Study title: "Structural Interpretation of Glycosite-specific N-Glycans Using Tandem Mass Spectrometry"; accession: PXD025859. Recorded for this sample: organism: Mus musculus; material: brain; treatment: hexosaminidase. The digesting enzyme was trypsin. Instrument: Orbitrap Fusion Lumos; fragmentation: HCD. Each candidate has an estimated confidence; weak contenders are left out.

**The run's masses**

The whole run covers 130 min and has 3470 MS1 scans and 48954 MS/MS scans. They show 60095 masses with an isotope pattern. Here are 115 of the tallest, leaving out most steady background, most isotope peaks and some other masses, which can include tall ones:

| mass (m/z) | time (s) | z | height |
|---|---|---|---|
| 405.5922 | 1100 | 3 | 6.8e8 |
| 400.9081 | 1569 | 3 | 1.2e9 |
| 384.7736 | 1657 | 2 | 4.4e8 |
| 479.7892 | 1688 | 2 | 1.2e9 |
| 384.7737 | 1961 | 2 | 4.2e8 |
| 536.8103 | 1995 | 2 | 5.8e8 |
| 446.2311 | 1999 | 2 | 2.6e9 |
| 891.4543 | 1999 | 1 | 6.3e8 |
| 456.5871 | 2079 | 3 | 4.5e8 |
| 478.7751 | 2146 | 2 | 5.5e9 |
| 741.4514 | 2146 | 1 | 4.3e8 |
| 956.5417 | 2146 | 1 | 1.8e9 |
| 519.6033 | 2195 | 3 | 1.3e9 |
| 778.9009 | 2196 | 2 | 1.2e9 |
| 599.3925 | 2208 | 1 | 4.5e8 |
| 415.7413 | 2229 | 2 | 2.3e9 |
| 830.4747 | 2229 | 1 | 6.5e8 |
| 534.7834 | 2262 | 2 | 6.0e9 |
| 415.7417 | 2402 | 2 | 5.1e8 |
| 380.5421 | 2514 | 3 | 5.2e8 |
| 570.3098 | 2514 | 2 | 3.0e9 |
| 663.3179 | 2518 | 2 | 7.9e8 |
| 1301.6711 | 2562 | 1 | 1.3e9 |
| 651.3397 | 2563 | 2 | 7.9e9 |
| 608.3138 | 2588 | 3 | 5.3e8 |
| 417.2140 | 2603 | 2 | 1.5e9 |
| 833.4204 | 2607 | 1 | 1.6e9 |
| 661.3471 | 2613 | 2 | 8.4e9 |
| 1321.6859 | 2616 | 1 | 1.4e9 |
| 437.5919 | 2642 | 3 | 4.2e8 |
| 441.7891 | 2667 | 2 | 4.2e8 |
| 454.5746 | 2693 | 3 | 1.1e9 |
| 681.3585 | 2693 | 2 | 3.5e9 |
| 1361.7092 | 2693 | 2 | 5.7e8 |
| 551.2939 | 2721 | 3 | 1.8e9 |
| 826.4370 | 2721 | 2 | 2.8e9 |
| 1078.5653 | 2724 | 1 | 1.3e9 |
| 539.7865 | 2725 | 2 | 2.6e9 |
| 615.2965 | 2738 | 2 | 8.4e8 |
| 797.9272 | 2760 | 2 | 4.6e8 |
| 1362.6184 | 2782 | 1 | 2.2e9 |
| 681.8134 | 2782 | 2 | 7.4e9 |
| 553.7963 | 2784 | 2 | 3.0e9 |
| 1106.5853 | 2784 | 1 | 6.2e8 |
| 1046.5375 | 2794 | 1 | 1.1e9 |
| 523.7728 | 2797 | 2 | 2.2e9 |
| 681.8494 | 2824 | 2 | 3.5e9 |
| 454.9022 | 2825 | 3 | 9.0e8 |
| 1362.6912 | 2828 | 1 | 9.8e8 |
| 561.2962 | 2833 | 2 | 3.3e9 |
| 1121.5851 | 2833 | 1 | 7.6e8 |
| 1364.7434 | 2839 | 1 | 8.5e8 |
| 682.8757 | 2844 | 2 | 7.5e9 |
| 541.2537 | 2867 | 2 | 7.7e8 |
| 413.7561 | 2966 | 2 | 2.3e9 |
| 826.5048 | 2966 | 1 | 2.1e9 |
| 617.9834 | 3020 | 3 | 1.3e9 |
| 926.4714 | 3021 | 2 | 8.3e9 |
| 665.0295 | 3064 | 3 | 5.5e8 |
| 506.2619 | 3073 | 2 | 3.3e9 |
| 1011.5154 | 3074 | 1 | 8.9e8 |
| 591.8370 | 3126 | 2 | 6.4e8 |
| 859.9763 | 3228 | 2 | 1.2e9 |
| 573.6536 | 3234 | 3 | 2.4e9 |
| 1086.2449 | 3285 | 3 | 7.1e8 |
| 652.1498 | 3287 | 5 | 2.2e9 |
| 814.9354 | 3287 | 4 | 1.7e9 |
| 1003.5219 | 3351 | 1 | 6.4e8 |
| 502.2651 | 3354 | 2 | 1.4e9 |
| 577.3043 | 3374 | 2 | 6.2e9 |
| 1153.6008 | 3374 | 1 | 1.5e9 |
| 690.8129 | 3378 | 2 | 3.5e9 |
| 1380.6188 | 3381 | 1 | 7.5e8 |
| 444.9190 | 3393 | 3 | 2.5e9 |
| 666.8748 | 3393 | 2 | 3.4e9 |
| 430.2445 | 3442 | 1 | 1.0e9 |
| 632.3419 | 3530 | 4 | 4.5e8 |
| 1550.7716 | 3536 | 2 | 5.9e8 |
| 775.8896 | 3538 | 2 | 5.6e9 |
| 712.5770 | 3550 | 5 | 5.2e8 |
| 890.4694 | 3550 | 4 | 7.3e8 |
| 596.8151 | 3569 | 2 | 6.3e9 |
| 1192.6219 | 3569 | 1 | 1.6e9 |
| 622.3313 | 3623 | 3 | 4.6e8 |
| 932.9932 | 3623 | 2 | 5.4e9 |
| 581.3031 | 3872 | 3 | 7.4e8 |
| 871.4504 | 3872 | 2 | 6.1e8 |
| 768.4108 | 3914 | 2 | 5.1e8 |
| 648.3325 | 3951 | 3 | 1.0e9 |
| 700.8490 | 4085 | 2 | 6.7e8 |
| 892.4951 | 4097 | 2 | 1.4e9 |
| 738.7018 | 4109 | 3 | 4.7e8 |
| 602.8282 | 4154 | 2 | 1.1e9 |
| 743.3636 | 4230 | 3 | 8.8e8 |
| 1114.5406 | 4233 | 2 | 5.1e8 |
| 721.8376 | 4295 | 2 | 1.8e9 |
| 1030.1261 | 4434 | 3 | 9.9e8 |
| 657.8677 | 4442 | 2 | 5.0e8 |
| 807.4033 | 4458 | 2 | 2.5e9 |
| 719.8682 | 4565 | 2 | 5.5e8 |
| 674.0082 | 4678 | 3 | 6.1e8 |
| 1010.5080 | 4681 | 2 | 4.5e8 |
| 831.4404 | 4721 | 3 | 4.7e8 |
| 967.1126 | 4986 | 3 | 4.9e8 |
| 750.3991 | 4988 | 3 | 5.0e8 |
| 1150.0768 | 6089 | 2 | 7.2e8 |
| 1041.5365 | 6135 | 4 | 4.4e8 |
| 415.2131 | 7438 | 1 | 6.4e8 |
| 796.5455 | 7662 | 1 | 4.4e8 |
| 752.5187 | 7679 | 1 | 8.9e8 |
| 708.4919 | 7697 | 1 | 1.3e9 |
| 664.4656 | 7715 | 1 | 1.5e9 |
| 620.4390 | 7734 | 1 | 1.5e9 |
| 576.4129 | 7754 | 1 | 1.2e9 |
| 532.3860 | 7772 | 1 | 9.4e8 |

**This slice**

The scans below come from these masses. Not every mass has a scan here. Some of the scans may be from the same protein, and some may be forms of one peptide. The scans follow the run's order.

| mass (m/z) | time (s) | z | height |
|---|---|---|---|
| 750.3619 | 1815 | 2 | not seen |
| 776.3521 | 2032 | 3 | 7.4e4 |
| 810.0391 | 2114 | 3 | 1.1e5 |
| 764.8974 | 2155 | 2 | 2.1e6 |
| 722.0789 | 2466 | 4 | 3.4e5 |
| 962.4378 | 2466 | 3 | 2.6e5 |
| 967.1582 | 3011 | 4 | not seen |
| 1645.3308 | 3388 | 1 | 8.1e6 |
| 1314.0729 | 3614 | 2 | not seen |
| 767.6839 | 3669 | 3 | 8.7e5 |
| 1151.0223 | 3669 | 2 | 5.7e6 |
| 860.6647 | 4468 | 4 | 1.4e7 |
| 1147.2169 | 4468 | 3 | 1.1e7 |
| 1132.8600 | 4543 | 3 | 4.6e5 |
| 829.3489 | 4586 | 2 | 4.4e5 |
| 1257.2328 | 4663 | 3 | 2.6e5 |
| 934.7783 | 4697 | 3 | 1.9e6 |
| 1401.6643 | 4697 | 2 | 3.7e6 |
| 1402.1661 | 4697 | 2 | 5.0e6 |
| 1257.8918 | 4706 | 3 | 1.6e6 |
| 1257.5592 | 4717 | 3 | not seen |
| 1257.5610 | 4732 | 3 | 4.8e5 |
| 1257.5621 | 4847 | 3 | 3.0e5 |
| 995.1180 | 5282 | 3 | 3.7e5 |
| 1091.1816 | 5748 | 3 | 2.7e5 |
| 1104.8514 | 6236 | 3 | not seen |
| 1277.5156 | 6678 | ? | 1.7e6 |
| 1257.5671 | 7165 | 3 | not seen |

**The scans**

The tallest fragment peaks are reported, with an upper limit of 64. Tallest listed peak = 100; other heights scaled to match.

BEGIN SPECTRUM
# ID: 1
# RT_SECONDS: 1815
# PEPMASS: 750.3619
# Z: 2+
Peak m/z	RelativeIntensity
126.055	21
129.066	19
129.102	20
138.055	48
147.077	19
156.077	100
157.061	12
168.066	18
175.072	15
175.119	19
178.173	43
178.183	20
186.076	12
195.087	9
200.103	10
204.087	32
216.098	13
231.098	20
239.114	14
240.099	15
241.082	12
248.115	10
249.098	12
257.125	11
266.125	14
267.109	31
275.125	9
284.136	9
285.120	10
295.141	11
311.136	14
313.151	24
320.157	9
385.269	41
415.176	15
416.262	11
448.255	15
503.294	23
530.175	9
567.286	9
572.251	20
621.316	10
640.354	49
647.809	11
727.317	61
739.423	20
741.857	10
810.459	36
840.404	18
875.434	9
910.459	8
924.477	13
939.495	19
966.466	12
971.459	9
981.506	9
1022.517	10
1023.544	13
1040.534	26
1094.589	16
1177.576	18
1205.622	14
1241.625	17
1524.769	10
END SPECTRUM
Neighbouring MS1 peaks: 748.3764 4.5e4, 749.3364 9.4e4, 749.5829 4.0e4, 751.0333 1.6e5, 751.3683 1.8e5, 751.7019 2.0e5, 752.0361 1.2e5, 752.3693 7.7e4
Sequence: EEGGSTEAVHSGLAR (0.99)
From: HECT domain E3 ubiquitin protein ligase 4 (Hectd4, E9Q2E4)
Explained peaks:
mz,ion
175.119,y(1)
231.098,a(2)
241.082,b(2)-H2O
416.262,y(4)
503.294,y(5)
621.316,y(13)(2+)
640.354,y(6)
739.423,y(7)
810.459,y(8)
939.495,y(9)
1241.625,y(13)

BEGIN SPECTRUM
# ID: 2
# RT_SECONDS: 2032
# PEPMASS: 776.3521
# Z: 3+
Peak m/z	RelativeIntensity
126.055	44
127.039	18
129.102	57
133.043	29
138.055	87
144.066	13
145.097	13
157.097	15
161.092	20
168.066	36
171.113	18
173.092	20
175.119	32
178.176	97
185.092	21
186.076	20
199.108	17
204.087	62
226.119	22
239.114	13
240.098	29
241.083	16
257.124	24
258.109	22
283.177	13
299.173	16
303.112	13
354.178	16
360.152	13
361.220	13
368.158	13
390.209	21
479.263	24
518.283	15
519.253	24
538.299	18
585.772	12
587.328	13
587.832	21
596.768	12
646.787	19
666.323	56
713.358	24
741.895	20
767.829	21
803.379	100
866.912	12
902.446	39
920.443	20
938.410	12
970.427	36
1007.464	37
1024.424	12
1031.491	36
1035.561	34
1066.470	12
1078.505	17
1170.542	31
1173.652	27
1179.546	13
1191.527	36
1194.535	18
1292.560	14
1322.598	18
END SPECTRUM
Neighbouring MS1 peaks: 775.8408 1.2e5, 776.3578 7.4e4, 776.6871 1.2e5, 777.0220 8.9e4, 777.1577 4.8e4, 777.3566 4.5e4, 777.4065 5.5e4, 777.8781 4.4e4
Sequence: AAC[Carbamidomethyl]EQLHQQQQQQQEETTAA (0.90)
From: Transcriptional activator protein Pur-alpha (Pura, P42669)
Explained peaks:
mz,ion
133.043,immonium C(cam)
161.092,y(2)
303.112,b(3)
938.410,b(8)
1066.470,b(9)
1194.535,b(10)
1322.598,b(11)

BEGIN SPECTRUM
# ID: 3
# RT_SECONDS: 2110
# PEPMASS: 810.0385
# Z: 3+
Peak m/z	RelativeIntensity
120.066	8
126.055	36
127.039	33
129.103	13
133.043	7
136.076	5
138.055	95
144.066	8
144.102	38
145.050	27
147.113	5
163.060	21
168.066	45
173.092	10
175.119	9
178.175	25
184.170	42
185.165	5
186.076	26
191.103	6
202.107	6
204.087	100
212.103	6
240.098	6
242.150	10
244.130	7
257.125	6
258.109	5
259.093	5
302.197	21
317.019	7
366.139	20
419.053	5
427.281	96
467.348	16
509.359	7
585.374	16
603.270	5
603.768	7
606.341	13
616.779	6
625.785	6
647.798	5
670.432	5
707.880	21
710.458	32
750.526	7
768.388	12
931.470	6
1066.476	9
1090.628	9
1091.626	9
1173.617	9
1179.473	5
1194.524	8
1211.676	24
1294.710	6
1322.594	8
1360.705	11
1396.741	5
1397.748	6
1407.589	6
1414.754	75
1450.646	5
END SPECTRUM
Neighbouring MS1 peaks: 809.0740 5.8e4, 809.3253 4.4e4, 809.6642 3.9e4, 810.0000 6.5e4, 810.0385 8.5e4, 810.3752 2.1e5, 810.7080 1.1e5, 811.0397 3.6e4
Relative to scan 2, this peptide measures about 101.06 Da heavier. The peaks in common include scan 2's b(9), b(10) and b(11).
Sequence: AAC[Carbamidomethyl]EQLHQQQQQQQEETTAAT (0.85)
From: Transcriptional activator protein Pur-alpha (Pura, P42669)
Explained peaks:
mz,ion
120.066,y(1)
133.043,immonium C(cam)
173.092,y(2)-H2O
191.103,y(2)
244.130,y(3)-H2O
1066.476,b(9)
1194.524,b(10)
1322.594,b(11)
1450.646,b(12)

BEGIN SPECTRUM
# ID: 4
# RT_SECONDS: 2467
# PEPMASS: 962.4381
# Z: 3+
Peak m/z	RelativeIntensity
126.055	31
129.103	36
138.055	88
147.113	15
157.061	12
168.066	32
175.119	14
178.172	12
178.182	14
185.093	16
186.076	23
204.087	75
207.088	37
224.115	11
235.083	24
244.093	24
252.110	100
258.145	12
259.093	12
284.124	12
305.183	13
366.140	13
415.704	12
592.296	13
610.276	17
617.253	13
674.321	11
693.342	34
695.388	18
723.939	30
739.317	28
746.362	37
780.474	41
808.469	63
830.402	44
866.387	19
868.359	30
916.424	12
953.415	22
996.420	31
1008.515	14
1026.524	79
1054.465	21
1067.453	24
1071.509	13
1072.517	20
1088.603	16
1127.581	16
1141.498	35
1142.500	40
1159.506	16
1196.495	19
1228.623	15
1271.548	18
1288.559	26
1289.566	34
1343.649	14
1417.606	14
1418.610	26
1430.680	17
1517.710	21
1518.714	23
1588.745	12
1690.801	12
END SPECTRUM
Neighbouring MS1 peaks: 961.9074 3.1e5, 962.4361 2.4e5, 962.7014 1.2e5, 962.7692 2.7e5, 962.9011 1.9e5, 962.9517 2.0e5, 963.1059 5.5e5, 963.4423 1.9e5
Sequence: HNPFNEEQAETASSDTTPVHTTSQEK (0.99)
From: Pleckstrin homology domain-containing family M member 2 (Plekhm2, Q80TQ5)
Explained peaks:
mz,ion
129.103,y(1)-H2O
147.113,y(1)
224.115,a(2)
235.083,b(2)-NH3
252.110,b(2)
258.145,y(2)-H2O
415.704,y(7)(2+)
592.296,y(5)
610.276,b(5)
617.253,PFNEE internal
693.342,y(6)
739.317,b(6)
830.402,y(7)
868.359,b(7)
996.420,b(8)
1008.515,y(9)-H2O
1026.524,y(9)
1067.453,b(9)
1127.581,y(10)
1196.495,b(10)
1228.623,y(11)
1343.649,y(12)
1430.680,y(13)
1517.710,y(14)
1518.714,y(14)+i
1588.745,y(15)

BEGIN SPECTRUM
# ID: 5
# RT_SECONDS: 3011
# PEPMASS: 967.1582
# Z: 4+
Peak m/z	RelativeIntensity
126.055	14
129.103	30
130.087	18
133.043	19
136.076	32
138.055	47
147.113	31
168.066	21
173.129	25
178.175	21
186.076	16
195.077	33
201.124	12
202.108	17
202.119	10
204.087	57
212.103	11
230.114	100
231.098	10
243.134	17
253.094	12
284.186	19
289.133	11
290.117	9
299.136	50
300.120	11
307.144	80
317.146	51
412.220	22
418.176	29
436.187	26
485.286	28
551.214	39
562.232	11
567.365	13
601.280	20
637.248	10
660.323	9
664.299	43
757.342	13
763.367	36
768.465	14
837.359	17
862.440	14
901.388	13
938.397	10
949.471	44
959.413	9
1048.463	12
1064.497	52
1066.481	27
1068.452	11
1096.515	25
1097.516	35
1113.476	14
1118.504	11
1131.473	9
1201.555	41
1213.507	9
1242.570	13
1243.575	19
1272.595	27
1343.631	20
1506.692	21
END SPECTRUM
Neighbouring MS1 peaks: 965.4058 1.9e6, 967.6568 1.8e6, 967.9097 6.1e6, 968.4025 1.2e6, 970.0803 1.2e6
Sequence: EQRQC[Carbamidomethyl]NNSAIC[Carbamidomethyl]PVHGTWDEWSPWSLC[Carbamidomethyl]SSTC[Carbamidomethyl]GR (0.25)
From: Adhesion G protein-coupled receptor B1 (A0A8V0XYT9, Gallus gallus), if the peptide is right
Explained peaks:
mz,ion
133.043,immonium C(cam)
230.114,a(2)
562.232,y(5)-H2O
601.280,b(10)(2+)
1068.452,b(18)-H2O(2+)
1201.555,b(10)
1213.507,y(10)

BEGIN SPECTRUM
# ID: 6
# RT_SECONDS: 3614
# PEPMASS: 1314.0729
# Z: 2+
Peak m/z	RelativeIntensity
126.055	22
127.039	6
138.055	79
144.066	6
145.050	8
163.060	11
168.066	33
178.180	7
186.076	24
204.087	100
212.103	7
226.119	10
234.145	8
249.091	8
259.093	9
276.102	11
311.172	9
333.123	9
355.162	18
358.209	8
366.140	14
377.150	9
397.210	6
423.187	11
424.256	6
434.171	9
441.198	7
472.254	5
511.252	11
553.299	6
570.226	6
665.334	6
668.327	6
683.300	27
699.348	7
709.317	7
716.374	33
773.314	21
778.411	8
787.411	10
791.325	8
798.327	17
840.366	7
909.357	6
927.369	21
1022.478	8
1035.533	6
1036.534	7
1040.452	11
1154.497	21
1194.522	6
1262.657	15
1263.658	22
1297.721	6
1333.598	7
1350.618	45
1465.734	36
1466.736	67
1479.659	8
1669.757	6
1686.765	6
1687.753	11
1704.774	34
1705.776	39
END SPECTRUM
Sequence: INFTAPFNPNK carrying about 1362 Da of N-glycan of unsettled composition, taking the precursor as the M+2 isotope peak (0.90)
From: Metabotropic glutamate receptor 3 (Grm3, Q9QYS2)
Explained peaks:
mz,ion
138.055,oxonium HexNAc fragment
144.066,oxonium HexNAc fragment
168.066,oxonium HexNAc-2H2O
186.076,oxonium HexNAc-H2O
204.087,oxonium HexNAc
358.209,y(3)
366.140,oxonium HexHexNAc
472.254,y(4)
699.348,y(6)-NH3
716.374,y(6)
787.411,y(7)
1035.533,y(9)
1036.534,y(9)+i
1262.657,Y0
1263.658,Y0+i
1465.734,Y1

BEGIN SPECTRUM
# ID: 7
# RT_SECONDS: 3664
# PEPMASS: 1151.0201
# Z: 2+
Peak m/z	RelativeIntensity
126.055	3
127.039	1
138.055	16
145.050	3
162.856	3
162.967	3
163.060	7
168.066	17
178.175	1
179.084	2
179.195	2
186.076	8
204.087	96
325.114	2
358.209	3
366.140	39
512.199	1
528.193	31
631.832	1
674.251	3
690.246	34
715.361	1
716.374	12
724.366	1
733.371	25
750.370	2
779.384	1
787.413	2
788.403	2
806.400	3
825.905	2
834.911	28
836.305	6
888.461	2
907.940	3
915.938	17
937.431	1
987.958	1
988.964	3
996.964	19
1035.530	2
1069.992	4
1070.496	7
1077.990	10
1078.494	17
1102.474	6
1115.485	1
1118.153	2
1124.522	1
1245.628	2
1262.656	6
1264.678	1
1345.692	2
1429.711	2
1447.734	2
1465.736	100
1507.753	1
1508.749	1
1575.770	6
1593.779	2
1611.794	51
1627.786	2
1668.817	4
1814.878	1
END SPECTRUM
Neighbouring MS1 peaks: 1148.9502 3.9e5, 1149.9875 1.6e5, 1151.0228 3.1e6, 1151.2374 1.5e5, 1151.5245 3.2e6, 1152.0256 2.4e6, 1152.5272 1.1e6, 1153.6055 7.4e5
Sequence: IN[Glycan:HexNAc2Hex3Fuc1]FTAPFNPNK (0.90)
From: Metabotropic glutamate receptor 3 (Grm3, Q9QYS2)
Explained peaks:
mz,ion
138.055,oxonium HexNAc fragment
168.066,oxonium HexNAc-2H2O
186.076,oxonium HexNAc-H2O
204.087,oxonium HexNAc
358.209,y(3)
366.140,oxonium HexHexNAc
512.199,oxonium HexHexNAcFuc
528.193,oxonium Hex2HexNAc
631.832,Y0(2+)
716.374,y(6)
733.371,Y1(2+)
787.413,y(7)
806.400,Y1+Fuc(2+)
834.911,Y2(2+)
888.461,y(8)
907.940,Y2+Fuc(2+)
915.938,Y3(2+)
996.964,Y4(2+)
1035.530,y(9)
1077.990,Y5(2+)
1078.494,Y5(2+)+i
1262.656,Y0
1465.736,Y1
1611.794,Y1+Fuc
1668.817,Y2
1814.878,Y2+Fuc

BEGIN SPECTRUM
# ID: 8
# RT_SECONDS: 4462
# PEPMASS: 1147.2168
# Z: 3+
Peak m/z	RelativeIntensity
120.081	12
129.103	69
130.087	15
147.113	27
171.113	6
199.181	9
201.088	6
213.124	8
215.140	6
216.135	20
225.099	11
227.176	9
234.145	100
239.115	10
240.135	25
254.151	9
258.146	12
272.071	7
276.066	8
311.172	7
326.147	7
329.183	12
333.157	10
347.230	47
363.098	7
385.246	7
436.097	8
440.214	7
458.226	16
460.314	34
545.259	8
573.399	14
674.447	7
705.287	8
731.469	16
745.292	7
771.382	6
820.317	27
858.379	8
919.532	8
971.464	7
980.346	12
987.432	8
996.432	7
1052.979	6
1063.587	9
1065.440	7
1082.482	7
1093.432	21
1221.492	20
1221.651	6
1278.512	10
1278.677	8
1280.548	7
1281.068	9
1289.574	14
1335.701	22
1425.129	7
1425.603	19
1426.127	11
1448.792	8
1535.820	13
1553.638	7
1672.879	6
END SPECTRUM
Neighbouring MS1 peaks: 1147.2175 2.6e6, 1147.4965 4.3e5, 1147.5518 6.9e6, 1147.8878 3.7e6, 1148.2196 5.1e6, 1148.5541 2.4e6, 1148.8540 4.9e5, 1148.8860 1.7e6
Sequence: KEAESC[Carbamidomethyl]DC[Carbamidomethyl]LQGFQLTHSLGGGTGSGMGTLLISK (0.85) or KEAESC[Carbamidomethyl]DC[Carbamidomethyl]LQGFQLTHSLGGGTGSGMGTLLLSK (0.10)
The sequence fits with Ile and with Leu.
From: Tubulin beta-4B chain (Tubb4b, P68372) (or a close relative)
Explained peaks (top candidate):
mz,ion
120.081,immonium F
129.103,y(1)-H2O
130.087,y(1)-NH3
147.113,y(1)
171.113,LG internal
199.181,LL-CO internal
201.088,EA internal
215.140,LT internal
216.135,y(2)-H2O
225.099,HS internal
227.176,LL internal
234.145,y(2)
239.115,TH internal
240.135,b(2)-H2O
258.146,b(2)
276.066,C[Carbamidomethyl]D internal
311.172,b(3)-H2O
326.147,THS internal
329.183,b(3)
333.157,QGF internal
347.230,y(3)
363.098,SC[Carbamidomethyl]D internal
385.246,GTLL internal
436.097,C[Carbamidomethyl]DC[Carbamidomethyl] internal
440.214,b(4)-H2O
458.226,b(4)
460.314,y(4)
545.259,b(5)
573.399,y(5)
674.447,y(6)
705.287,b(6)
731.469,y(7)
820.317,b(7)
919.532,y(9)
980.346,b(8)
987.432,b(17)-H2O(2+)
996.432,b(17)(2+)
1052.979,b(18)(2+)
1063.587,y(11)
1065.440,a(9)
1093.432,b(9)
1221.492,b(10)
1221.651,y(13)
1278.512,b(11)
1278.677,y(14)
1281.068,b(25)-NH3(2+)
1289.574,b(25)(2+)
1335.701,y(15)
1425.129,b(28)-H2O(2+)
1448.792,y(16)
1535.820,y(17)
1553.638,b(13)
1672.879,y(18)

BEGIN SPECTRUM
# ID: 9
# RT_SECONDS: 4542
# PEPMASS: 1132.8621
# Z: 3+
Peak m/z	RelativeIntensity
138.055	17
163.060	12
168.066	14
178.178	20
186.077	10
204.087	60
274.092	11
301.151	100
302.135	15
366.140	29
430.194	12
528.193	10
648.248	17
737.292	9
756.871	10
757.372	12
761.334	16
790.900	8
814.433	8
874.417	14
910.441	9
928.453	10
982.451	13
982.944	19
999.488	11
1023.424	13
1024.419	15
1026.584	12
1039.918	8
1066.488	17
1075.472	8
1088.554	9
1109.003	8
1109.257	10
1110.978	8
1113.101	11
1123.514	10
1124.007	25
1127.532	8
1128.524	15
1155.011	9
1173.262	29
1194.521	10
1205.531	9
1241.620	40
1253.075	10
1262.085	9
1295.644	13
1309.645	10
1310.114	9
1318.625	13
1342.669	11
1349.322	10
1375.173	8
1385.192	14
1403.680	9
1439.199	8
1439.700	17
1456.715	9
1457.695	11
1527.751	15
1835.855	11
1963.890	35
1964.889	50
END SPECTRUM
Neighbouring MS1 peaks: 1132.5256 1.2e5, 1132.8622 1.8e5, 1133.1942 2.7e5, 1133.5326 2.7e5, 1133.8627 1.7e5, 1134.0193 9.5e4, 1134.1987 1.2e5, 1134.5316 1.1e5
Compared with scan 3, this peptide measures about 968.47 Da heavier. Shared peaks include scan 3's b(9) and b(10). Moved by the same mass: scan 3's y(1) to 1088.554 (y(10) here).
Sequence: AAC[Carbamidomethyl]EQLHQQQQQQQEETTAATLLLQGEEEG (0.90)
From: Transcriptional activator protein Pur-alpha (Pura, P42669)
Explained peaks:
mz,ion
648.248,y(6)
761.334,y(7)
874.417,y(8)
982.944,b(16)(2+)
1066.488,b(9)
1075.472,b(18)-NH3(2+)
1088.554,y(10)
1110.978,b(19)-NH3(2+)
1155.011,b(20)(2+)
1194.521,b(10)
1205.531,b(21)(2+)
1253.075,b(22)-H2O(2+)
1262.085,b(22)(2+)
1310.114,b(23)-NH3(2+)
1318.625,b(23)(2+)
1375.173,b(24)(2+)
1439.199,b(25)(2+)
1439.700,b(25)(2+)+i
1964.889,b(16)

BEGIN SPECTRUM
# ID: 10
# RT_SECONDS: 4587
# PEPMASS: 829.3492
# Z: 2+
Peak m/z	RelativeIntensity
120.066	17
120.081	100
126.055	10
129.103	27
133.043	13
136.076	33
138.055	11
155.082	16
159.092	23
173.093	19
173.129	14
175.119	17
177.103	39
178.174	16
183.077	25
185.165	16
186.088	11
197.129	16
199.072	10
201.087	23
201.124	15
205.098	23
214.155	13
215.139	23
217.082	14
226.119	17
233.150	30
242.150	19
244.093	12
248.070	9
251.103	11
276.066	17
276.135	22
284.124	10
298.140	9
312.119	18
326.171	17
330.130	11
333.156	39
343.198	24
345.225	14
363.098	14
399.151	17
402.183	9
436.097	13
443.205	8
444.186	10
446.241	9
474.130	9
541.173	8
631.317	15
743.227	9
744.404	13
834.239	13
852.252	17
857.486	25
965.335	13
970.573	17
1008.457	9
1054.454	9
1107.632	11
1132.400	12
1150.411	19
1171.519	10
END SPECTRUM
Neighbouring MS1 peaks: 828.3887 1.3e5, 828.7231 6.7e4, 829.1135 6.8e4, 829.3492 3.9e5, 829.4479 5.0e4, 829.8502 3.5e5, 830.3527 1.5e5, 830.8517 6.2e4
Sequence: EAESC[Carbamidomethyl]DC[Carbamidomethyl]LQGFQLT (0.99)
From: Tubulin beta-4B chain (Tubb4b, P68372) (or a close relative)
Explained peaks:
mz,ion
120.066,y(1)
120.081,immonium F
133.043,immonium C(cam)
173.093,a(2)
183.077,b(2)-H2O
201.087,b(2)
215.139,y(2)-H2O
233.150,y(2)
312.119,b(3)-H2O
330.130,b(3)
333.156,QGF internal
343.198,y(3)-H2O
363.098,SC[Carbamidomethyl]D internal
399.151,b(4)-H2O
402.183,C[Carbamidomethyl]LQ internal
436.097,C[Carbamidomethyl]DC[Carbamidomethyl] internal
446.241,LQGF internal
834.239,b(7)-H2O
852.252,b(7)
965.335,b(8)
1132.400,b(10)-H2O
1150.411,b(10)

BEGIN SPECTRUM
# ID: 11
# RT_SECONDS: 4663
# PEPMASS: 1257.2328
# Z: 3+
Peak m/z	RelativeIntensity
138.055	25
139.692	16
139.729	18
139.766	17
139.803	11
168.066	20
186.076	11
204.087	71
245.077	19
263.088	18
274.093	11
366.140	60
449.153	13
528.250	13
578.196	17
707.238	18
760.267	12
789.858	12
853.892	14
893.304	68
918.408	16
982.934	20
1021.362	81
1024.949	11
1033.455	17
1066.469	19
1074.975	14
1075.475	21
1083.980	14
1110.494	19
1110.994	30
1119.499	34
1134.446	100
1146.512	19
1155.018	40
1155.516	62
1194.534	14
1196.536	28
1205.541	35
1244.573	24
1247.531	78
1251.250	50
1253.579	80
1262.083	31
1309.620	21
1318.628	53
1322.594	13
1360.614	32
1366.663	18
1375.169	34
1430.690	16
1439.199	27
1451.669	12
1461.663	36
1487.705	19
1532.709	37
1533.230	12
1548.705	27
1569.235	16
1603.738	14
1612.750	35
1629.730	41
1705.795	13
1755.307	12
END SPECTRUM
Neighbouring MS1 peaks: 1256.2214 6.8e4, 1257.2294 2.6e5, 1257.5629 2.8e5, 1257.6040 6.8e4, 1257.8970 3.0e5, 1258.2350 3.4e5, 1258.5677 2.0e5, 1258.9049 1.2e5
Relative to scan 9, this peptide measures about 373.11 Da heavier. Recurring here: that scan's b(10), b(16)(2+), b(20)(2+), b(21)(2+), b(22)(2+), b(23)(2+), b(24)(2+) and b(25)(2+). Shifted by that mass: scan 9's y(6) to 1021.362 (y(9) here), y(7) to 1134.446 (y(10) here), y(8) to 1247.531 (y(11) here), y(10) to 1461.663 (y(13) here).
Sequence: AAC[Carbamidomethyl]EQLHQQQQQQQEETTAATLLLQGEEEGEED (0.99)
From: Transcriptional activator protein Pur-alpha (Pura, P42669)
Explained peaks:
mz,ion
245.077,y(2)-H2O
263.088,y(2)
449.153,y(4)
578.196,y(5)
707.238,y(6)
789.858,b(13)(2+)
853.892,b(14)(2+)
893.304,y(8)
918.408,b(15)(2+)
982.934,b(16)(2+)
1021.362,y(9)
1024.949,b(17)-NH3(2+)
1033.455,b(17)(2+)
1066.469,b(9)
1074.975,b(18)-H2O(2+)
1075.475,b(18)-NH3(2+)
1083.980,b(18)(2+)
1110.494,b(19)-H2O(2+)
1110.994,b(19)-NH3(2+)
1119.499,b(19)(2+)
1134.446,y(10)
1146.512,b(20)-NH3(2+)
1155.018,b(20)(2+)
1155.516,b(20)(2+)+i
1194.534,b(10)
1196.536,b(21)-H2O(2+)
1205.541,b(21)(2+)
1247.531,y(11)
1253.579,b(22)-NH3(2+)
1262.083,b(22)(2+)
1309.620,b(23)-H2O(2+)
1318.628,b(23)(2+)
1322.594,b(11)
1360.614,y(12)
1366.663,b(24)-NH3(2+)
1375.169,b(24)(2+)
1430.690,b(25)-NH3(2+)
1439.199,b(25)(2+)
1461.663,y(13)
1532.709,y(14)
1603.738,y(15)

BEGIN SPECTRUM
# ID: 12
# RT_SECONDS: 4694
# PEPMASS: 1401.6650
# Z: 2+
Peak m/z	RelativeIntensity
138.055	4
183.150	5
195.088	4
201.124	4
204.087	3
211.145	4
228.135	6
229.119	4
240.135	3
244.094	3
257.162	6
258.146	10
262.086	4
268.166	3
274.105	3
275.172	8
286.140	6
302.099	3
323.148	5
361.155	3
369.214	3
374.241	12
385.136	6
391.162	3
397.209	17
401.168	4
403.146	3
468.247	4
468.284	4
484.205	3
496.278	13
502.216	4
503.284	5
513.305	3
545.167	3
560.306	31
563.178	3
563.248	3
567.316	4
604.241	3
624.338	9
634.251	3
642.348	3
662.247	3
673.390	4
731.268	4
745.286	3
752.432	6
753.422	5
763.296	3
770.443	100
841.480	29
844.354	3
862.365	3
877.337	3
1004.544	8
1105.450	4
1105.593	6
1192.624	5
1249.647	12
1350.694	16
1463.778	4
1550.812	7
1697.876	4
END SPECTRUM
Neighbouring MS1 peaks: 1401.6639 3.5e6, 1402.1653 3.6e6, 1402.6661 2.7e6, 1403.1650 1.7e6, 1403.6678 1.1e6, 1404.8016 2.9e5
Sequence: VEGDTC[Carbamidomethyl]SLNEFSITGSTYAPIGEVQK (0.99)
From: Sarcoplasmic/endoplasmic reticulum calcium ATPase 2 (Atp2a2, O55143)
Explained peaks:
mz,ion
183.150,PI-CO internal
201.124,a(2)
211.145,PI internal
228.135,LN internal
229.119,b(2)
244.094,NE internal
257.162,y(2)-H2O
258.146,a(3)
262.086,TC[Carbamidomethyl] internal
268.166,PIG internal
274.105,GDT internal
275.172,y(2)
286.140,b(3)
302.099,EGD internal
361.155,C[Carbamidomethyl]SL internal
374.241,y(3)
391.162,NEF internal
397.209,PIGE internal
401.168,b(4)
403.146,EGDT internal
484.205,b(5)-H2O
496.278,PIGEV internal
502.216,b(5)
503.284,y(4)
560.306,y(5)
624.338,PIGEVQ internal
634.251,a(6)
662.247,b(6)
673.390,y(6)
731.268,b(7)-H2O
752.432,y(7)-H2O
753.422,y(7)-NH3
770.443,y(7)
841.480,y(8)
844.354,b(8)-H2O
862.365,b(8)
1004.544,y(9)
1105.450,b(10)
1105.593,y(10)
1192.624,y(11)
1249.647,y(12)
1350.694,y(13)
1463.778,y(14)
1550.812,y(15)
1697.876,y(16)

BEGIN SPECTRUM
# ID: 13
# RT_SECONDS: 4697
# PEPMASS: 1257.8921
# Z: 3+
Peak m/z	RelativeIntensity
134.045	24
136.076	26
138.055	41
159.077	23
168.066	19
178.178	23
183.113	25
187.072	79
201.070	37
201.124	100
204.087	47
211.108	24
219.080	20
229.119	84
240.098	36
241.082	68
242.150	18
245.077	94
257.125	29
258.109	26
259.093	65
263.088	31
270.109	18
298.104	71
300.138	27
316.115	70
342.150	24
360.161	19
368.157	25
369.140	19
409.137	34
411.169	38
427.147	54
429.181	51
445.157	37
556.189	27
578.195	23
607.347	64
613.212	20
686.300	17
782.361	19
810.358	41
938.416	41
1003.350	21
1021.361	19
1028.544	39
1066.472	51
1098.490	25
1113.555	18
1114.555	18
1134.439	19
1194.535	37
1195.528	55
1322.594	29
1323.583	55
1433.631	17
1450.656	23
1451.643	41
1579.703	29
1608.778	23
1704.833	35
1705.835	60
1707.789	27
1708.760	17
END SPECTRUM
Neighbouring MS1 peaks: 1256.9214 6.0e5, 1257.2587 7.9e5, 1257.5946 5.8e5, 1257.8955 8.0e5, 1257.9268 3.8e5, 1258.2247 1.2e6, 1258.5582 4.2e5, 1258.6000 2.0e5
Sequence: AAC[Carbamidomethyl]EQLHQQQQQQ[Deamidated]Q[Deamidated]EETTAATLLLQGEEEGEED (0.30) or AAC[Carbamidomethyl]EQLHQQQQQ[Deamidated]QQ[Deamidated]EETTAATLLLQGEEEGEED (0.15) or AAC[Carbamidomethyl]EQLHQQQQ[Deamidated]QQQ[Deamidated]EETTAATLLLQGEEEGEED (0.15) or AAC[Carbamidomethyl]EQLHQQQ[Deamidated]QQQQEETTAATLLLQGEEEGEED as its M+1 isotope (0.10)
From: Transcriptional activator protein Pur-alpha (Pura, P42669), if the peptide is right
Explained peaks (top candidate):
mz,ion
134.045,y(1)
245.077,y(2)-H2O
263.088,y(2)
298.104,GEE-H2O internal
316.115,GEE internal
445.157,GEEE internal
578.195,y(5)
782.361,a(7)
810.358,b(7)
938.416,b(8)
1003.350,y(9)-H2O
1021.361,y(9)
1066.472,b(9)
1134.439,y(10)
1194.535,b(10)
1322.594,b(11)
1433.631,b(12)-NH3
1450.656,b(12)
1579.703,b(13)

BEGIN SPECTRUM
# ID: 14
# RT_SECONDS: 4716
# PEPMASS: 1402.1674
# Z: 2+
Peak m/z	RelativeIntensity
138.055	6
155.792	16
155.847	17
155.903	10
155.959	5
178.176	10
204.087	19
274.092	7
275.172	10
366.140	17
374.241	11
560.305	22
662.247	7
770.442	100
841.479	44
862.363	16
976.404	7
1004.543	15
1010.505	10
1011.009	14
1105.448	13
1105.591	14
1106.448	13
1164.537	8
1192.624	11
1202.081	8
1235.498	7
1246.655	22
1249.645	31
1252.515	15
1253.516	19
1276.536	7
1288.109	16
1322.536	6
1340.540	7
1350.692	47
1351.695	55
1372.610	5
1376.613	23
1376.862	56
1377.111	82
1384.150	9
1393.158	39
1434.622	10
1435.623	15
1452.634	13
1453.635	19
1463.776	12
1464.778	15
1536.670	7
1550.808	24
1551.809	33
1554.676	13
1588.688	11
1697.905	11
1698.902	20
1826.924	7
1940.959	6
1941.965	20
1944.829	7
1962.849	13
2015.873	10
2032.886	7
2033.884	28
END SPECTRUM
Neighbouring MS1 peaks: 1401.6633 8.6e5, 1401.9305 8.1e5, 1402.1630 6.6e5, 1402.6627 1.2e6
Sequence: VEGDTC[Carbamidomethyl]SLNEFSITGSTYAPIGEVQK as its M+1 isotope (0.90)
From: Sarcoplasmic/endoplasmic reticulum calcium ATPase 2 (Atp2a2, O55143)
Explained peaks:
mz,ion
275.172,y(2)
374.241,y(3)
560.305,y(5)
662.247,b(6)
770.442,y(7)
841.479,y(8)
862.363,b(8)
976.404,b(9)
1004.543,y(9)
1105.448,b(10)
1105.591,y(10)
1106.448,b(10)+i
1192.624,y(11)
1235.498,b(11)-NH3
1249.645,y(12)
1252.515,b(11)
1253.516,b(11)+i
1350.692,y(13)
1351.695,y(13)+i
1393.158,precursor-NH3(2+)
1434.622,b(13)-H2O
1435.623,b(13)-H2O+i
1452.634,b(13)
1453.635,b(13)+i
1463.776,y(14)
1464.778,y(14)+i
1550.808,y(15)
1551.809,y(15)+i
1826.924,y(17)
1940.959,y(18)
1941.965,y(18)+i
1944.829,b(18)-NH3
2015.873,b(19)-NH3
2032.886,b(19)
2033.884,b(19)+i

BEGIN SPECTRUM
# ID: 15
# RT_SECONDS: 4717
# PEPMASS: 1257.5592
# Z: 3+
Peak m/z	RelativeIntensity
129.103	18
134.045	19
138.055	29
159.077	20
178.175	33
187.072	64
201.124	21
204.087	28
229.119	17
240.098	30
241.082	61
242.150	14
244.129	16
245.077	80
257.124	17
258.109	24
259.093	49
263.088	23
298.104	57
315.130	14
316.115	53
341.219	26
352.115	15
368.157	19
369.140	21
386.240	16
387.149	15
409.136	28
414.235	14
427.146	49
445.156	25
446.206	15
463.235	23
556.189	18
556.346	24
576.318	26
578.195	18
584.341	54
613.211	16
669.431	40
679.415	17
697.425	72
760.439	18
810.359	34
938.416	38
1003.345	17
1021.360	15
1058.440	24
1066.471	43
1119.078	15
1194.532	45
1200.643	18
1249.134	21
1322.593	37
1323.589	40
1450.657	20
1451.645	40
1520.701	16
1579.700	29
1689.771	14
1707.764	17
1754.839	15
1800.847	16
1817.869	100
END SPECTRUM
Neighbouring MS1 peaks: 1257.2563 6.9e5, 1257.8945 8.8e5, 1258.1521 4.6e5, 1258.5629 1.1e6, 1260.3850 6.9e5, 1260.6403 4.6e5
Sequence: AAC[Carbamidomethyl]EQLHQQQQQ[Deamidated]QQEETTAATLLLQGEEEGEED (0.40) or AAC[Carbamidomethyl]EQLHQQQQQQ[Deamidated]QEETTAATLLLQGEEEGEED (0.30) or AAC[Carbamidomethyl]EQLHQQQQ[Deamidated]QQQEETTAATLLLQGEEEGEED (0.15)
These differ only in where the modification sits.
From: Transcriptional activator protein Pur-alpha (Pura, P42669)
Explained peaks (top candidate):
mz,ion
134.045,y(1)
244.129,TAA internal
245.077,y(2)-H2O
263.088,y(2)
298.104,GEE-H2O internal
315.130,QGE internal
316.115,GEE internal
369.140,QEE-H2O internal
387.149,QEE internal
445.156,GEEE internal
578.195,y(5)
810.359,b(7)
938.416,b(8)
1003.345,y(9)-H2O
1021.360,y(9)
1066.471,b(9)
1194.532,b(10)
1322.593,b(11)
1323.589,b(11)+i
1451.645,b(12)
1579.700,b(13)
1707.764,b(14)

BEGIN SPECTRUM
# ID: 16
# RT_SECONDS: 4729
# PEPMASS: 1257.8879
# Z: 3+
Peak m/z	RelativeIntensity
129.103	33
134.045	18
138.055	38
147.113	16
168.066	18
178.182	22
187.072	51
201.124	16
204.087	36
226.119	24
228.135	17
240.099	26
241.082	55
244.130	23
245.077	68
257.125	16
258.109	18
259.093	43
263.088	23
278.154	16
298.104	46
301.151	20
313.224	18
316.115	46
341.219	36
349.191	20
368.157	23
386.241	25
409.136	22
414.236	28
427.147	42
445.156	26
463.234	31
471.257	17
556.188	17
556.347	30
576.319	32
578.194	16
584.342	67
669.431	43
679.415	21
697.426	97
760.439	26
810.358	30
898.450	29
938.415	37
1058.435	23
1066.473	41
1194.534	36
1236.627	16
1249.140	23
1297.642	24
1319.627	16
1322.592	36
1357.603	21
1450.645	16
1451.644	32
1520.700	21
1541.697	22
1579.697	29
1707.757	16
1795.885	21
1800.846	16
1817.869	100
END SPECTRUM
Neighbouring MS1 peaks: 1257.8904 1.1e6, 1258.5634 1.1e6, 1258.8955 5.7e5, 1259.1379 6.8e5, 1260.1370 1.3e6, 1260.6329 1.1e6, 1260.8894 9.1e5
Sequence: AAC[Carbamidomethyl]EQLHQQQQQQ[Deamidated]QEETTAATLLLQ[Deamidated]GEEEGEED (0.30) or AAC[Carbamidomethyl]EQLHQQQQQ[Deamidated]QQEETTAATLLLQ[Deamidated]GEEEGEED (0.30) or AAC[Carbamidomethyl]EQLHQQQQQ[Deamidated]QQEETTAATLLLQGEEEGEED as its M+1 isotope (0.20)
From: Transcriptional activator protein Pur-alpha (Pura, P42669), if the peptide is right
Explained peaks (top candidate):
mz,ion
134.045,y(1)
245.077,y(2)-H2O
263.088,y(2)
578.194,y(5)
810.358,b(7)
938.415,b(8)
1066.473,b(9)
1194.534,b(10)
1322.592,b(11)
1450.645,b(12)
1579.697,b(13)
1707.757,b(14)

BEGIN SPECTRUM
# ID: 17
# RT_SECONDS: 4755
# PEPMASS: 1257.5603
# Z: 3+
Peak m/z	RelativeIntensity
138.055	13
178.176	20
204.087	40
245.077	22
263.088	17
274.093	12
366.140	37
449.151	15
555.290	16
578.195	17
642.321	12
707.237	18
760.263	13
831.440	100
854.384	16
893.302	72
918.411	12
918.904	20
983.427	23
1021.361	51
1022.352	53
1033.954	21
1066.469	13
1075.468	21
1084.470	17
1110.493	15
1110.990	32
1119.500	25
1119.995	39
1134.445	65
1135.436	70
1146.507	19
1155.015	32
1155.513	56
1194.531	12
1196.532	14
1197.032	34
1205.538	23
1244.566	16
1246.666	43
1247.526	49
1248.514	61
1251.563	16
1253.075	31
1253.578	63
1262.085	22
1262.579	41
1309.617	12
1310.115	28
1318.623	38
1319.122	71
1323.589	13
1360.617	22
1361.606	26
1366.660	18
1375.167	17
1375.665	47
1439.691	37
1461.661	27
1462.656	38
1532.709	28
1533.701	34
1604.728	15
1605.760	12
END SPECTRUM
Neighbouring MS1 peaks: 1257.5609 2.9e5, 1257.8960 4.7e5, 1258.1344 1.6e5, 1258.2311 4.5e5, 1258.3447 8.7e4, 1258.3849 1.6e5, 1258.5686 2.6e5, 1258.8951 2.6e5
Relative to scan 11, this peptide measures about 0.98 Da heavier. The peaks in common include that scan's y(6), y(8), y(9), y(10), y(11), y(12), y(13) and y(14). Moved by the same mass, divided by the ion's charge: that scan's b(11) to 1323.589, b(14)(2+) to 854.384, b(15)(2+) to 918.904, b(16)(2+) to 983.427, b(17)(2+) to 1033.954.
Sequence: AAC[Carbamidomethyl]EQLHQQQQ[Deamidated]QQQEETTAATLLLQGEEEGEED (0.60) or AAC[Carbamidomethyl]EQLHQQQQQ[Deamidated]QQEETTAATLLLQGEEEGEED (0.10) or AAC[Carbamidomethyl]EQLHQQQQQQ[Deamidated]QEETTAATLLLQGEEEGEED (0.10) or AAC[Carbamidomethyl]EQLHQQQQQQQ[Deamidated]EETTAATLLLQGEEEGEED (0.05)
These differ only in where the modification sits.
From: Transcriptional activator protein Pur-alpha (Pura, P42669)
Explained peaks (top candidate):
mz,ion
245.077,y(2)-H2O
263.088,y(2)
449.151,y(4)
578.195,y(5)
707.237,y(6)
854.384,b(14)(2+)
893.302,y(8)
918.904,b(15)(2+)
983.427,b(16)(2+)
1021.361,y(9)
1033.954,b(17)(2+)
1066.469,b(9)
1075.468,b(18)-H2O(2+)
1084.470,b(18)(2+)
1110.990,b(19)-H2O(2+)
1119.995,b(19)(2+)
1134.445,y(10)
1146.507,b(20)-H2O(2+)
1155.513,b(20)(2+)
1194.531,b(10)
1197.032,b(21)-H2O(2+)
1247.526,y(11)
1251.563,precursor-H2O(3+)
1253.578,b(22)-H2O(2+)
1262.579,b(22)(2+)
1310.115,b(23)-H2O(2+)
1319.122,b(23)(2+)
1323.589,b(11)
1360.617,y(12)
1366.660,b(24)-H2O(2+)
1375.665,b(24)(2+)
1439.691,b(25)(2+)
1461.661,y(13)
1462.656,y(13)+i
1532.709,y(14)
1533.701,y(14)+i

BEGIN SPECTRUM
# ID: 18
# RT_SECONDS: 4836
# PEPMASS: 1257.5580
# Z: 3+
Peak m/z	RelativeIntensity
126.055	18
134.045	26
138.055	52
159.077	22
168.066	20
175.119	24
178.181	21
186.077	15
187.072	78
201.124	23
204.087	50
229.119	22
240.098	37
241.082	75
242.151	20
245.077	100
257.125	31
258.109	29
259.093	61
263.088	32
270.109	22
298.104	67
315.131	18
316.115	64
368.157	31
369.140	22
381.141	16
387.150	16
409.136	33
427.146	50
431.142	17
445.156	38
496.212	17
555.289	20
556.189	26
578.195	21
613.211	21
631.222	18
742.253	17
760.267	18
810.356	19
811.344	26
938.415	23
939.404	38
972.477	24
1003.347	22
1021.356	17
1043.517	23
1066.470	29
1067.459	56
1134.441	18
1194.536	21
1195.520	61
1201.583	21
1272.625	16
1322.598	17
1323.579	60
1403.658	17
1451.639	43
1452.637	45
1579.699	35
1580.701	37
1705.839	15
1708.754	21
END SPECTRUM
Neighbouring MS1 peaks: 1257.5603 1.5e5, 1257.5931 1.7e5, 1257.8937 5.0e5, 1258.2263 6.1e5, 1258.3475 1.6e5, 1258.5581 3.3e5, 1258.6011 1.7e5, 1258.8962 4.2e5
Sequence: AAC[Carbamidomethyl]EQ[Deamidated]LHQQQQQQQEETTAATLLLQGEEEGEED (0.40) or AAC[Carbamidomethyl]EQLHQ[Deamidated]QQQQQQEETTAATLLLQGEEEGEED (0.25) or AAC[Carbamidomethyl]EQLHQQ[Deamidated]QQQQQEETTAATLLLQGEEEGEED (0.10)
These differ only in where the modification sits.
From: Transcriptional activator protein Pur-alpha (Pura, P42669), if the peptide is right
Explained peaks (top candidate):
mz,ion
134.045,y(1)
245.077,y(2)-H2O
263.088,y(2)
298.104,GEE-H2O internal
315.131,QGE internal
316.115,GEE internal
369.140,QEE-H2O internal
387.150,QEE internal
431.142,y(4)-H2O
445.156,GEEE internal
578.195,y(5)
811.344,b(7)
939.404,b(8)
1003.347,y(9)-H2O
1021.356,y(9)
1067.459,b(9)
1134.441,y(10)
1195.520,b(10)
1323.579,b(11)
1451.639,b(12)
1452.637,b(12)+i
1579.699,b(13)
1580.701,b(13)+i

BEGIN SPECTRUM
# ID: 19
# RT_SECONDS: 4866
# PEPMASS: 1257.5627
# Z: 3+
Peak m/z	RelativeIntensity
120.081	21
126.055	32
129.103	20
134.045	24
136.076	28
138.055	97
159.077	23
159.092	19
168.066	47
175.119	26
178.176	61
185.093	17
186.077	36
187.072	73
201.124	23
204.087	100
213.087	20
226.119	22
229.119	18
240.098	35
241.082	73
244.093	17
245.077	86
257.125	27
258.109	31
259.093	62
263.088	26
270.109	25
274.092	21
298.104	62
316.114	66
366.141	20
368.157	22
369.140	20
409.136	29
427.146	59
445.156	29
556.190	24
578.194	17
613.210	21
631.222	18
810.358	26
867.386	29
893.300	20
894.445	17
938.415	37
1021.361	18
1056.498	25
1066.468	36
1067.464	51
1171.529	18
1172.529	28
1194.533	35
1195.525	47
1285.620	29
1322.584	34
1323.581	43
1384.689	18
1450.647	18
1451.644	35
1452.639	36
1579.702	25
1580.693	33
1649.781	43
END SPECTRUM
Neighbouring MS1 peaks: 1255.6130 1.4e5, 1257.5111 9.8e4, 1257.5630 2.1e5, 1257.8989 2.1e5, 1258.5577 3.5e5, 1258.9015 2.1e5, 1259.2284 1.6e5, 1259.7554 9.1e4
Sequence: AAC[Carbamidomethyl]EQLHQQ[Deamidated]QQQQQEETTAATLLLQGEEEGEED (0.30) or AAC[Carbamidomethyl]EQLHQQQQ[Deamidated]QQQEETTAATLLLQGEEEGEED (0.20) or AAC[Carbamidomethyl]EQLHQQQ[Deamidated]QQQQEETTAATLLLQGEEEGEED (0.20) or AAC[Carbamidomethyl]EQLHQQQQQQ[Deamidated]QEETTAATLLLQGEEEGEED (0.10)
These differ only in where the modification sits.
From: Transcriptional activator protein Pur-alpha (Pura, P42669), if the peptide is right
Explained peaks (top candidate):
mz,ion
134.045,y(1)
245.077,y(2)-H2O
263.088,y(2)
298.104,GEE-H2O internal
316.114,GEE internal
445.156,GEEE internal
578.194,y(5)
810.358,b(7)
893.300,y(8)
938.415,b(8)
1021.361,y(9)
1067.464,b(9)
1195.525,b(10)
1323.581,b(11)
1451.644,b(12)
1452.639,b(12)+i
1579.702,b(13)
1580.693,b(13)+i

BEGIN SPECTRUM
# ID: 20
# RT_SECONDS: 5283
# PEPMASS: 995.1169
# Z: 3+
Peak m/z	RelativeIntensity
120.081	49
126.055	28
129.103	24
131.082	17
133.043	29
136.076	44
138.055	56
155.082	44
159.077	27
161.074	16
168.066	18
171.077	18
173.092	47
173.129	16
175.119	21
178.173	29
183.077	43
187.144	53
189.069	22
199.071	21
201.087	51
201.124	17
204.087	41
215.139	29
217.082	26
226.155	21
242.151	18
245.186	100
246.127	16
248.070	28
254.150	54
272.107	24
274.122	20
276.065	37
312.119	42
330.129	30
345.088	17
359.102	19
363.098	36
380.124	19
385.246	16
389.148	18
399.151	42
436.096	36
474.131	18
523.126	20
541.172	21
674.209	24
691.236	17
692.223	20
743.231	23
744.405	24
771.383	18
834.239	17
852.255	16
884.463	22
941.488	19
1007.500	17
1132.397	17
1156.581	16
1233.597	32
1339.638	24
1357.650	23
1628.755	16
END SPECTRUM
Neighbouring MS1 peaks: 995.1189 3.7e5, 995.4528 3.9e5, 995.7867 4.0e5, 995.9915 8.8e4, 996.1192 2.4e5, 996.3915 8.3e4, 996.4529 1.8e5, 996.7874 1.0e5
Against scan 10, this peptide measures about 1325.65 Da heavier. The peaks in common include that scan's b(2), b(3) and b(7).
Sequence: EAESC[Carbamidomethyl]DC[Carbamidomethyl]LQGFQLTHSLGGGTGSGMGTLL (0.60)
From: Tubulin beta-4B chain (Tubb4b, P68372) (or a close relative), if the peptide is right
Explained peaks:
mz,ion
120.081,immonium F
133.043,immonium C(cam)
173.092,a(2)
183.077,b(2)-H2O
201.087,b(2)
245.186,y(2)
312.119,b(3)-H2O
330.129,b(3)
345.088,SC[Carbamidomethyl]D-H2O internal
363.098,SC[Carbamidomethyl]D internal
385.246,y(4)-H2O
389.148,DC[Carbamidomethyl]L internal
399.151,b(4)-H2O
436.096,C[Carbamidomethyl]DC[Carbamidomethyl] internal
523.126,SC[Carbamidomethyl]DC[Carbamidomethyl] internal
674.209,b(6)-H2O
692.223,b(6)
834.239,b(7)-H2O
852.255,b(7)
1007.500,y(12)
1132.397,b(10)-H2O

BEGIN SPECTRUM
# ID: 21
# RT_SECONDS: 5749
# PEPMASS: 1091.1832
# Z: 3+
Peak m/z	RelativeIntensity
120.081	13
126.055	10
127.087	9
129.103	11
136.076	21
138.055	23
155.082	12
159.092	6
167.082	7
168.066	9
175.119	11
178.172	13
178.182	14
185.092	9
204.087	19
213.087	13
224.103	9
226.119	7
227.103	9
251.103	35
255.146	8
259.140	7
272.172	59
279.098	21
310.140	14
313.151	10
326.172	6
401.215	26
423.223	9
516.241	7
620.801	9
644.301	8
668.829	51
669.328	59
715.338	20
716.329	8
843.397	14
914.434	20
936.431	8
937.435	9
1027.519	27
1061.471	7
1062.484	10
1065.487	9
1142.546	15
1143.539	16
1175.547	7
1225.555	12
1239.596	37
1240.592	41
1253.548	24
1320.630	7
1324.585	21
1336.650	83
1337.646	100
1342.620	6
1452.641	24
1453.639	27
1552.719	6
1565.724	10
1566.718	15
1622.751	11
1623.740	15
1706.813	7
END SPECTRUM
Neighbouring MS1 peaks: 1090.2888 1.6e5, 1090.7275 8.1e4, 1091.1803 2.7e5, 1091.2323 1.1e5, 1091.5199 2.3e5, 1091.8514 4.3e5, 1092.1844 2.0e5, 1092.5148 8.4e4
Sequence: DYLGDFIEHYAQLGPSQ[Deamidated]PPDLAQAQDEPR (0.70) or DYLGDFIEHYAQLGPSQPPDLAQAQDEPR as its M+1 isotope (0.20)
The extra dalton could be deamidation or an isotope peak.
From: Transcriptional activator protein Pur-alpha (Pura, P42669)
Explained peaks (top candidate):
mz,ion
120.081,immonium F
127.087,GP-CO internal
136.076,immonium Y
155.082,GP internal
167.082,PS-H2O internal
175.119,y(1)
185.092,PS internal
213.087,PD internal
227.103,Q[Deamidated]P internal
251.103,a(2)
255.146,y(2)-NH3
272.172,y(2)
279.098,b(2)
310.140,PPD internal
326.172,PDL internal
401.215,y(3)
423.223,PPDL internal
516.241,y(4)
644.301,y(5)
668.829,y(12)(2+)
669.328,y(12)(2+)+i
715.338,y(6)
843.397,y(7)
914.434,y(8)
1027.519,y(9)
1065.487,b(19)(2+)
1142.546,y(10)
1143.539,y(10)+i
1225.555,a(10)
1239.596,y(11)
1240.592,y(11)+i
1253.548,b(10)
1324.585,b(11)
1336.650,y(12)
1337.646,y(12)+i
1452.641,b(12)
1453.639,b(12)+i
1552.719,y(14)
1565.724,b(13)
1566.718,b(13)+i
1622.751,b(14)
1623.740,b(14)+i
1706.813,y(16)

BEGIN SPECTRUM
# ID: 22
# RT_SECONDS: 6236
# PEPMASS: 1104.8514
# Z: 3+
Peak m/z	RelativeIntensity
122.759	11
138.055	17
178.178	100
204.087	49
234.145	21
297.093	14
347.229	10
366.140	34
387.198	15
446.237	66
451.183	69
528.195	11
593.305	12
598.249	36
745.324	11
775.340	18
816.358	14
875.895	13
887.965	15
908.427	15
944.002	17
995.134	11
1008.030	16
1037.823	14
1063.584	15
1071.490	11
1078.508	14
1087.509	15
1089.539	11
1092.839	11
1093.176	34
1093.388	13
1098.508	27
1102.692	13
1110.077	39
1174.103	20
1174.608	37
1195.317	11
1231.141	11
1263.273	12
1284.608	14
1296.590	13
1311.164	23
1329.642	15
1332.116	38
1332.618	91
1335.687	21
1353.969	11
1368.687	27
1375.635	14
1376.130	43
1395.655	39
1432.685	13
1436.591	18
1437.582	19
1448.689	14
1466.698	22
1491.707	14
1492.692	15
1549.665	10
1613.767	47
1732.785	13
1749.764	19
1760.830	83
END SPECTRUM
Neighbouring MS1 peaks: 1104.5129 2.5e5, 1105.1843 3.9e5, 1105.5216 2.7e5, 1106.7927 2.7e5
Sequence: EAESC[Carbamidomethyl]DC[Carbamidomethyl]LQ[Deamidated]GFQLTHSLGGGTGSGMGTLLISK (0.40) or EAESC[Carbamidomethyl]DC[Carbamidomethyl]LQ[Deamidated]GFQLTHSLGGGTGSGMGTLLLSK (0.40)
The sequence fits with Ile and with Leu.
From: Tubulin beta-4B chain (Tubb4b, P68372) (or a close relative)
Explained peaks (top candidate):
mz,ion
234.145,y(2)
347.229,y(3)
944.002,y(20)(2+)
995.134,y(29)(3+)
1008.030,y(21)(2+)
1063.584,y(11)
1110.077,y(23)(2+)
1174.608,y(24)(2+)
1231.141,y(25)(2+)
1311.164,y(26)(2+)
1335.687,y(15)
1368.687,y(27)(2+)
1448.689,y(28)(2+)

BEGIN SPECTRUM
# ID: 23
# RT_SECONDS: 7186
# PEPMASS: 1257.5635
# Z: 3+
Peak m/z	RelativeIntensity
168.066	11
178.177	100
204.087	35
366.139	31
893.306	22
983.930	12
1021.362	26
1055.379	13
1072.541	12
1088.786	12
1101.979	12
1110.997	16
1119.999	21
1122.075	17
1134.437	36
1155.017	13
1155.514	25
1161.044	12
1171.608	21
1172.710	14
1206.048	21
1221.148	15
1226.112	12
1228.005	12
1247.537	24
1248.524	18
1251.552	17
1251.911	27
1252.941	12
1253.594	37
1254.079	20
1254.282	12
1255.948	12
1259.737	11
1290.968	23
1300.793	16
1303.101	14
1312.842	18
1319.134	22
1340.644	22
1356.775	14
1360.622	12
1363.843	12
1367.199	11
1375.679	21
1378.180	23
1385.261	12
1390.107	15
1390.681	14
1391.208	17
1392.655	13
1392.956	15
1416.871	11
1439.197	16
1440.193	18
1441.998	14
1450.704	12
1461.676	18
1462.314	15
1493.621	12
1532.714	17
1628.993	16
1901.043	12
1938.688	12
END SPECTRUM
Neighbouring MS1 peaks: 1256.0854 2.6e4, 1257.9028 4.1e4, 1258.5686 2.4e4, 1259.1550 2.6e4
Sequence: AAC[Carbamidomethyl]EQLHQQQQQQ[Deamidated]QEETTAATLLLQGEEEGEED (0.05) or AAC[Carbamidomethyl]EQ[Deamidated]LHQQQQQQQEETTAATLLLQGEEEGEED (0.05) or AAC[Carbamidomethyl]EQLHQQQQQQQ[Deamidated]EETTAATLLLQGEEEGEED (0.05) or AAC[Carbamidomethyl]EQLHQQ[Deamidated]QQQQQEETTAATLLLQGEEEGEED (0.05)
These differ only in where the modification sits.
From: Transcriptional activator protein Pur-alpha (Pura, P42669), if the peptide is right
Explained peaks (top candidate):
mz,ion
893.306,y(8)
1021.362,y(9)
1110.997,b(19)-H2O(2+)
1119.999,b(19)(2+)
1134.437,y(10)
1155.514,b(20)(2+)
1206.048,b(21)(2+)
1247.537,y(11)
1251.552,precursor-H2O(3+)
1251.911,precursor-NH3(3+)
1253.594,b(22)-H2O(2+)
1254.079,b(22)-NH3(2+)
1319.134,b(23)(2+)
1360.622,y(12)
1375.679,b(24)(2+)
1461.676,y(13)
1532.714,y(14)

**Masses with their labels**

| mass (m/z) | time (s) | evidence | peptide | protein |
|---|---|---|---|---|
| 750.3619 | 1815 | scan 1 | EEGGSTEAVHSGLAR | Hectd4 |
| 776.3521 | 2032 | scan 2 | AAC[Carbamidomethyl]EQLHQQQQQQQEETTAA | Pura |
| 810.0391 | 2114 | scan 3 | AAC[Carbamidomethyl]EQLHQQQQQQQEETTAAT | Pura |
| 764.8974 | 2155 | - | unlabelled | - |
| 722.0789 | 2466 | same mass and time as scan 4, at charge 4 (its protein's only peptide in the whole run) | HNPFNEEQAETASSDTTPVHTTSQEK | Plekhm2 (rests on one peptide) |
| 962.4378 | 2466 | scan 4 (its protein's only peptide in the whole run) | HNPFNEEQAETASSDTTPVHTTSQEK | Plekhm2 (rests on one peptide) |
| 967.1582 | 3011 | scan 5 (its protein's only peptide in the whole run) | EQRQC[Carbamidomethyl]NNSAIC[Carbamidomethyl]PVHGTWDEWSPWSLC[Carbamidomethyl]SSTC[Carbamidomethyl]GR (only a guess) | Adhesion G protein-coupled receptor B1 (A0A8V0XYT9), if the peptide is right (rests on one peptide) |
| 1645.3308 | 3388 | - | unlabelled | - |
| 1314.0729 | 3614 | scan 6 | INFTAPFNPNK, glycosylated (about 1362 Da of glycan, composition uncertain), taking the precursor as the M+2 isotope peak | Grm3 |
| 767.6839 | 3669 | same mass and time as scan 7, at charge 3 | IN[Glycan:HexNAc2Hex3Fuc1]FTAPFNPNK | Grm3 |
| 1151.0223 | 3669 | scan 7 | IN[Glycan:HexNAc2Hex3Fuc1]FTAPFNPNK | Grm3 |
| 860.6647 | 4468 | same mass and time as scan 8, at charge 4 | KEAESC[Carbamidomethyl]DC[Carbamidomethyl]LQGFQLTHSLGGGTGSGMGTLLISK | Tubb4b (or a close relative) |
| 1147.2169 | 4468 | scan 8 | KEAESC[Carbamidomethyl]DC[Carbamidomethyl]LQGFQLTHSLGGGTGSGMGTLLISK | Tubb4b (or a close relative) |
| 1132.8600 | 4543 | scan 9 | AAC[Carbamidomethyl]EQLHQQQQQQQEETTAATLLLQGEEEG | Pura |
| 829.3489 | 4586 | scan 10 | EAESC[Carbamidomethyl]DC[Carbamidomethyl]LQGFQLT | Tubb4b (or a close relative) |
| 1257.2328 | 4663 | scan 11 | AAC[Carbamidomethyl]EQLHQQQQQQQEETTAATLLLQGEEEGEED | Pura |
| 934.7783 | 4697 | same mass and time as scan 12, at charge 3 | VEGDTC[Carbamidomethyl]SLNEFSITGSTYAPIGEVQK | Atp2a2 |
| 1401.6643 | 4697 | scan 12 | VEGDTC[Carbamidomethyl]SLNEFSITGSTYAPIGEVQK | Atp2a2 |
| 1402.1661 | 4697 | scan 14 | VEGDTC[Carbamidomethyl]SLNEFSITGSTYAPIGEVQK as its M+1 isotope | Atp2a2 |
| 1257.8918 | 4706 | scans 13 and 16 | AAC[Carbamidomethyl]EQLHQQQQQQ[Deamidated]Q[Deamidated]EETTAATLLLQGEEEGEED (only a guess) | Pura, if the peptide is right |
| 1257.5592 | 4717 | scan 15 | AAC[Carbamidomethyl]EQLHQQQQQ[Deamidated]QQEETTAATLLLQGEEEGEED (site uncertain) | Pura |
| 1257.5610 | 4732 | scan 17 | AAC[Carbamidomethyl]EQLHQQQQ[Deamidated]QQQEETTAATLLLQGEEEGEED (site uncertain) | Pura |
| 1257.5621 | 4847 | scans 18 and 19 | AAC[Carbamidomethyl]EQ[Deamidated]LHQQQQQQQEETTAATLLLQGEEEGEED (only a guess) | Pura, if the peptide is right |
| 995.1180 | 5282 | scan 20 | EAESC[Carbamidomethyl]DC[Carbamidomethyl]LQGFQLTHSLGGGTGSGMGTLL (uncertain) | Tubb4b (or a close relative), if the peptide is right |
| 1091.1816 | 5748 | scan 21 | DYLGDFIEHYAQLGPSQ[Deamidated]PPDLAQAQDEPR (uncertain) | Pura |
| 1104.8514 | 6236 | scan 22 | EAESC[Carbamidomethyl]DC[Carbamidomethyl]LQ[Deamidated]GFQLTHSLGGGTGSGMGTLLISK (I or L uncertain) | Tubb4b (or a close relative) |
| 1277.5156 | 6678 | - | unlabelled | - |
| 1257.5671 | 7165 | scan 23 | AAC[Carbamidomethyl]EQLHQQQQQQ[Deamidated]QEETTAATLLLQGEEEGEED (only a guess) | Pura, if the peptide is right |

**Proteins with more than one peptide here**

- Scans 2, 3, 9, 11, 15, 17 and 21: 5 peptides of Transcriptional activator protein Pur-alpha (Pura, P42669). These scans cover residues 111-139 and 289-321 of its 321 residues. Scans 13, 16, 18, 19 and 23 may belong here too.
- Scans 8, 10 and 22: 3 peptides of Tubulin beta-4B chain (Tubb4b, P68372). These scans cover residues 122-154 of its 445 residues. Each could also come from a close relative. Scan 20 may belong here too.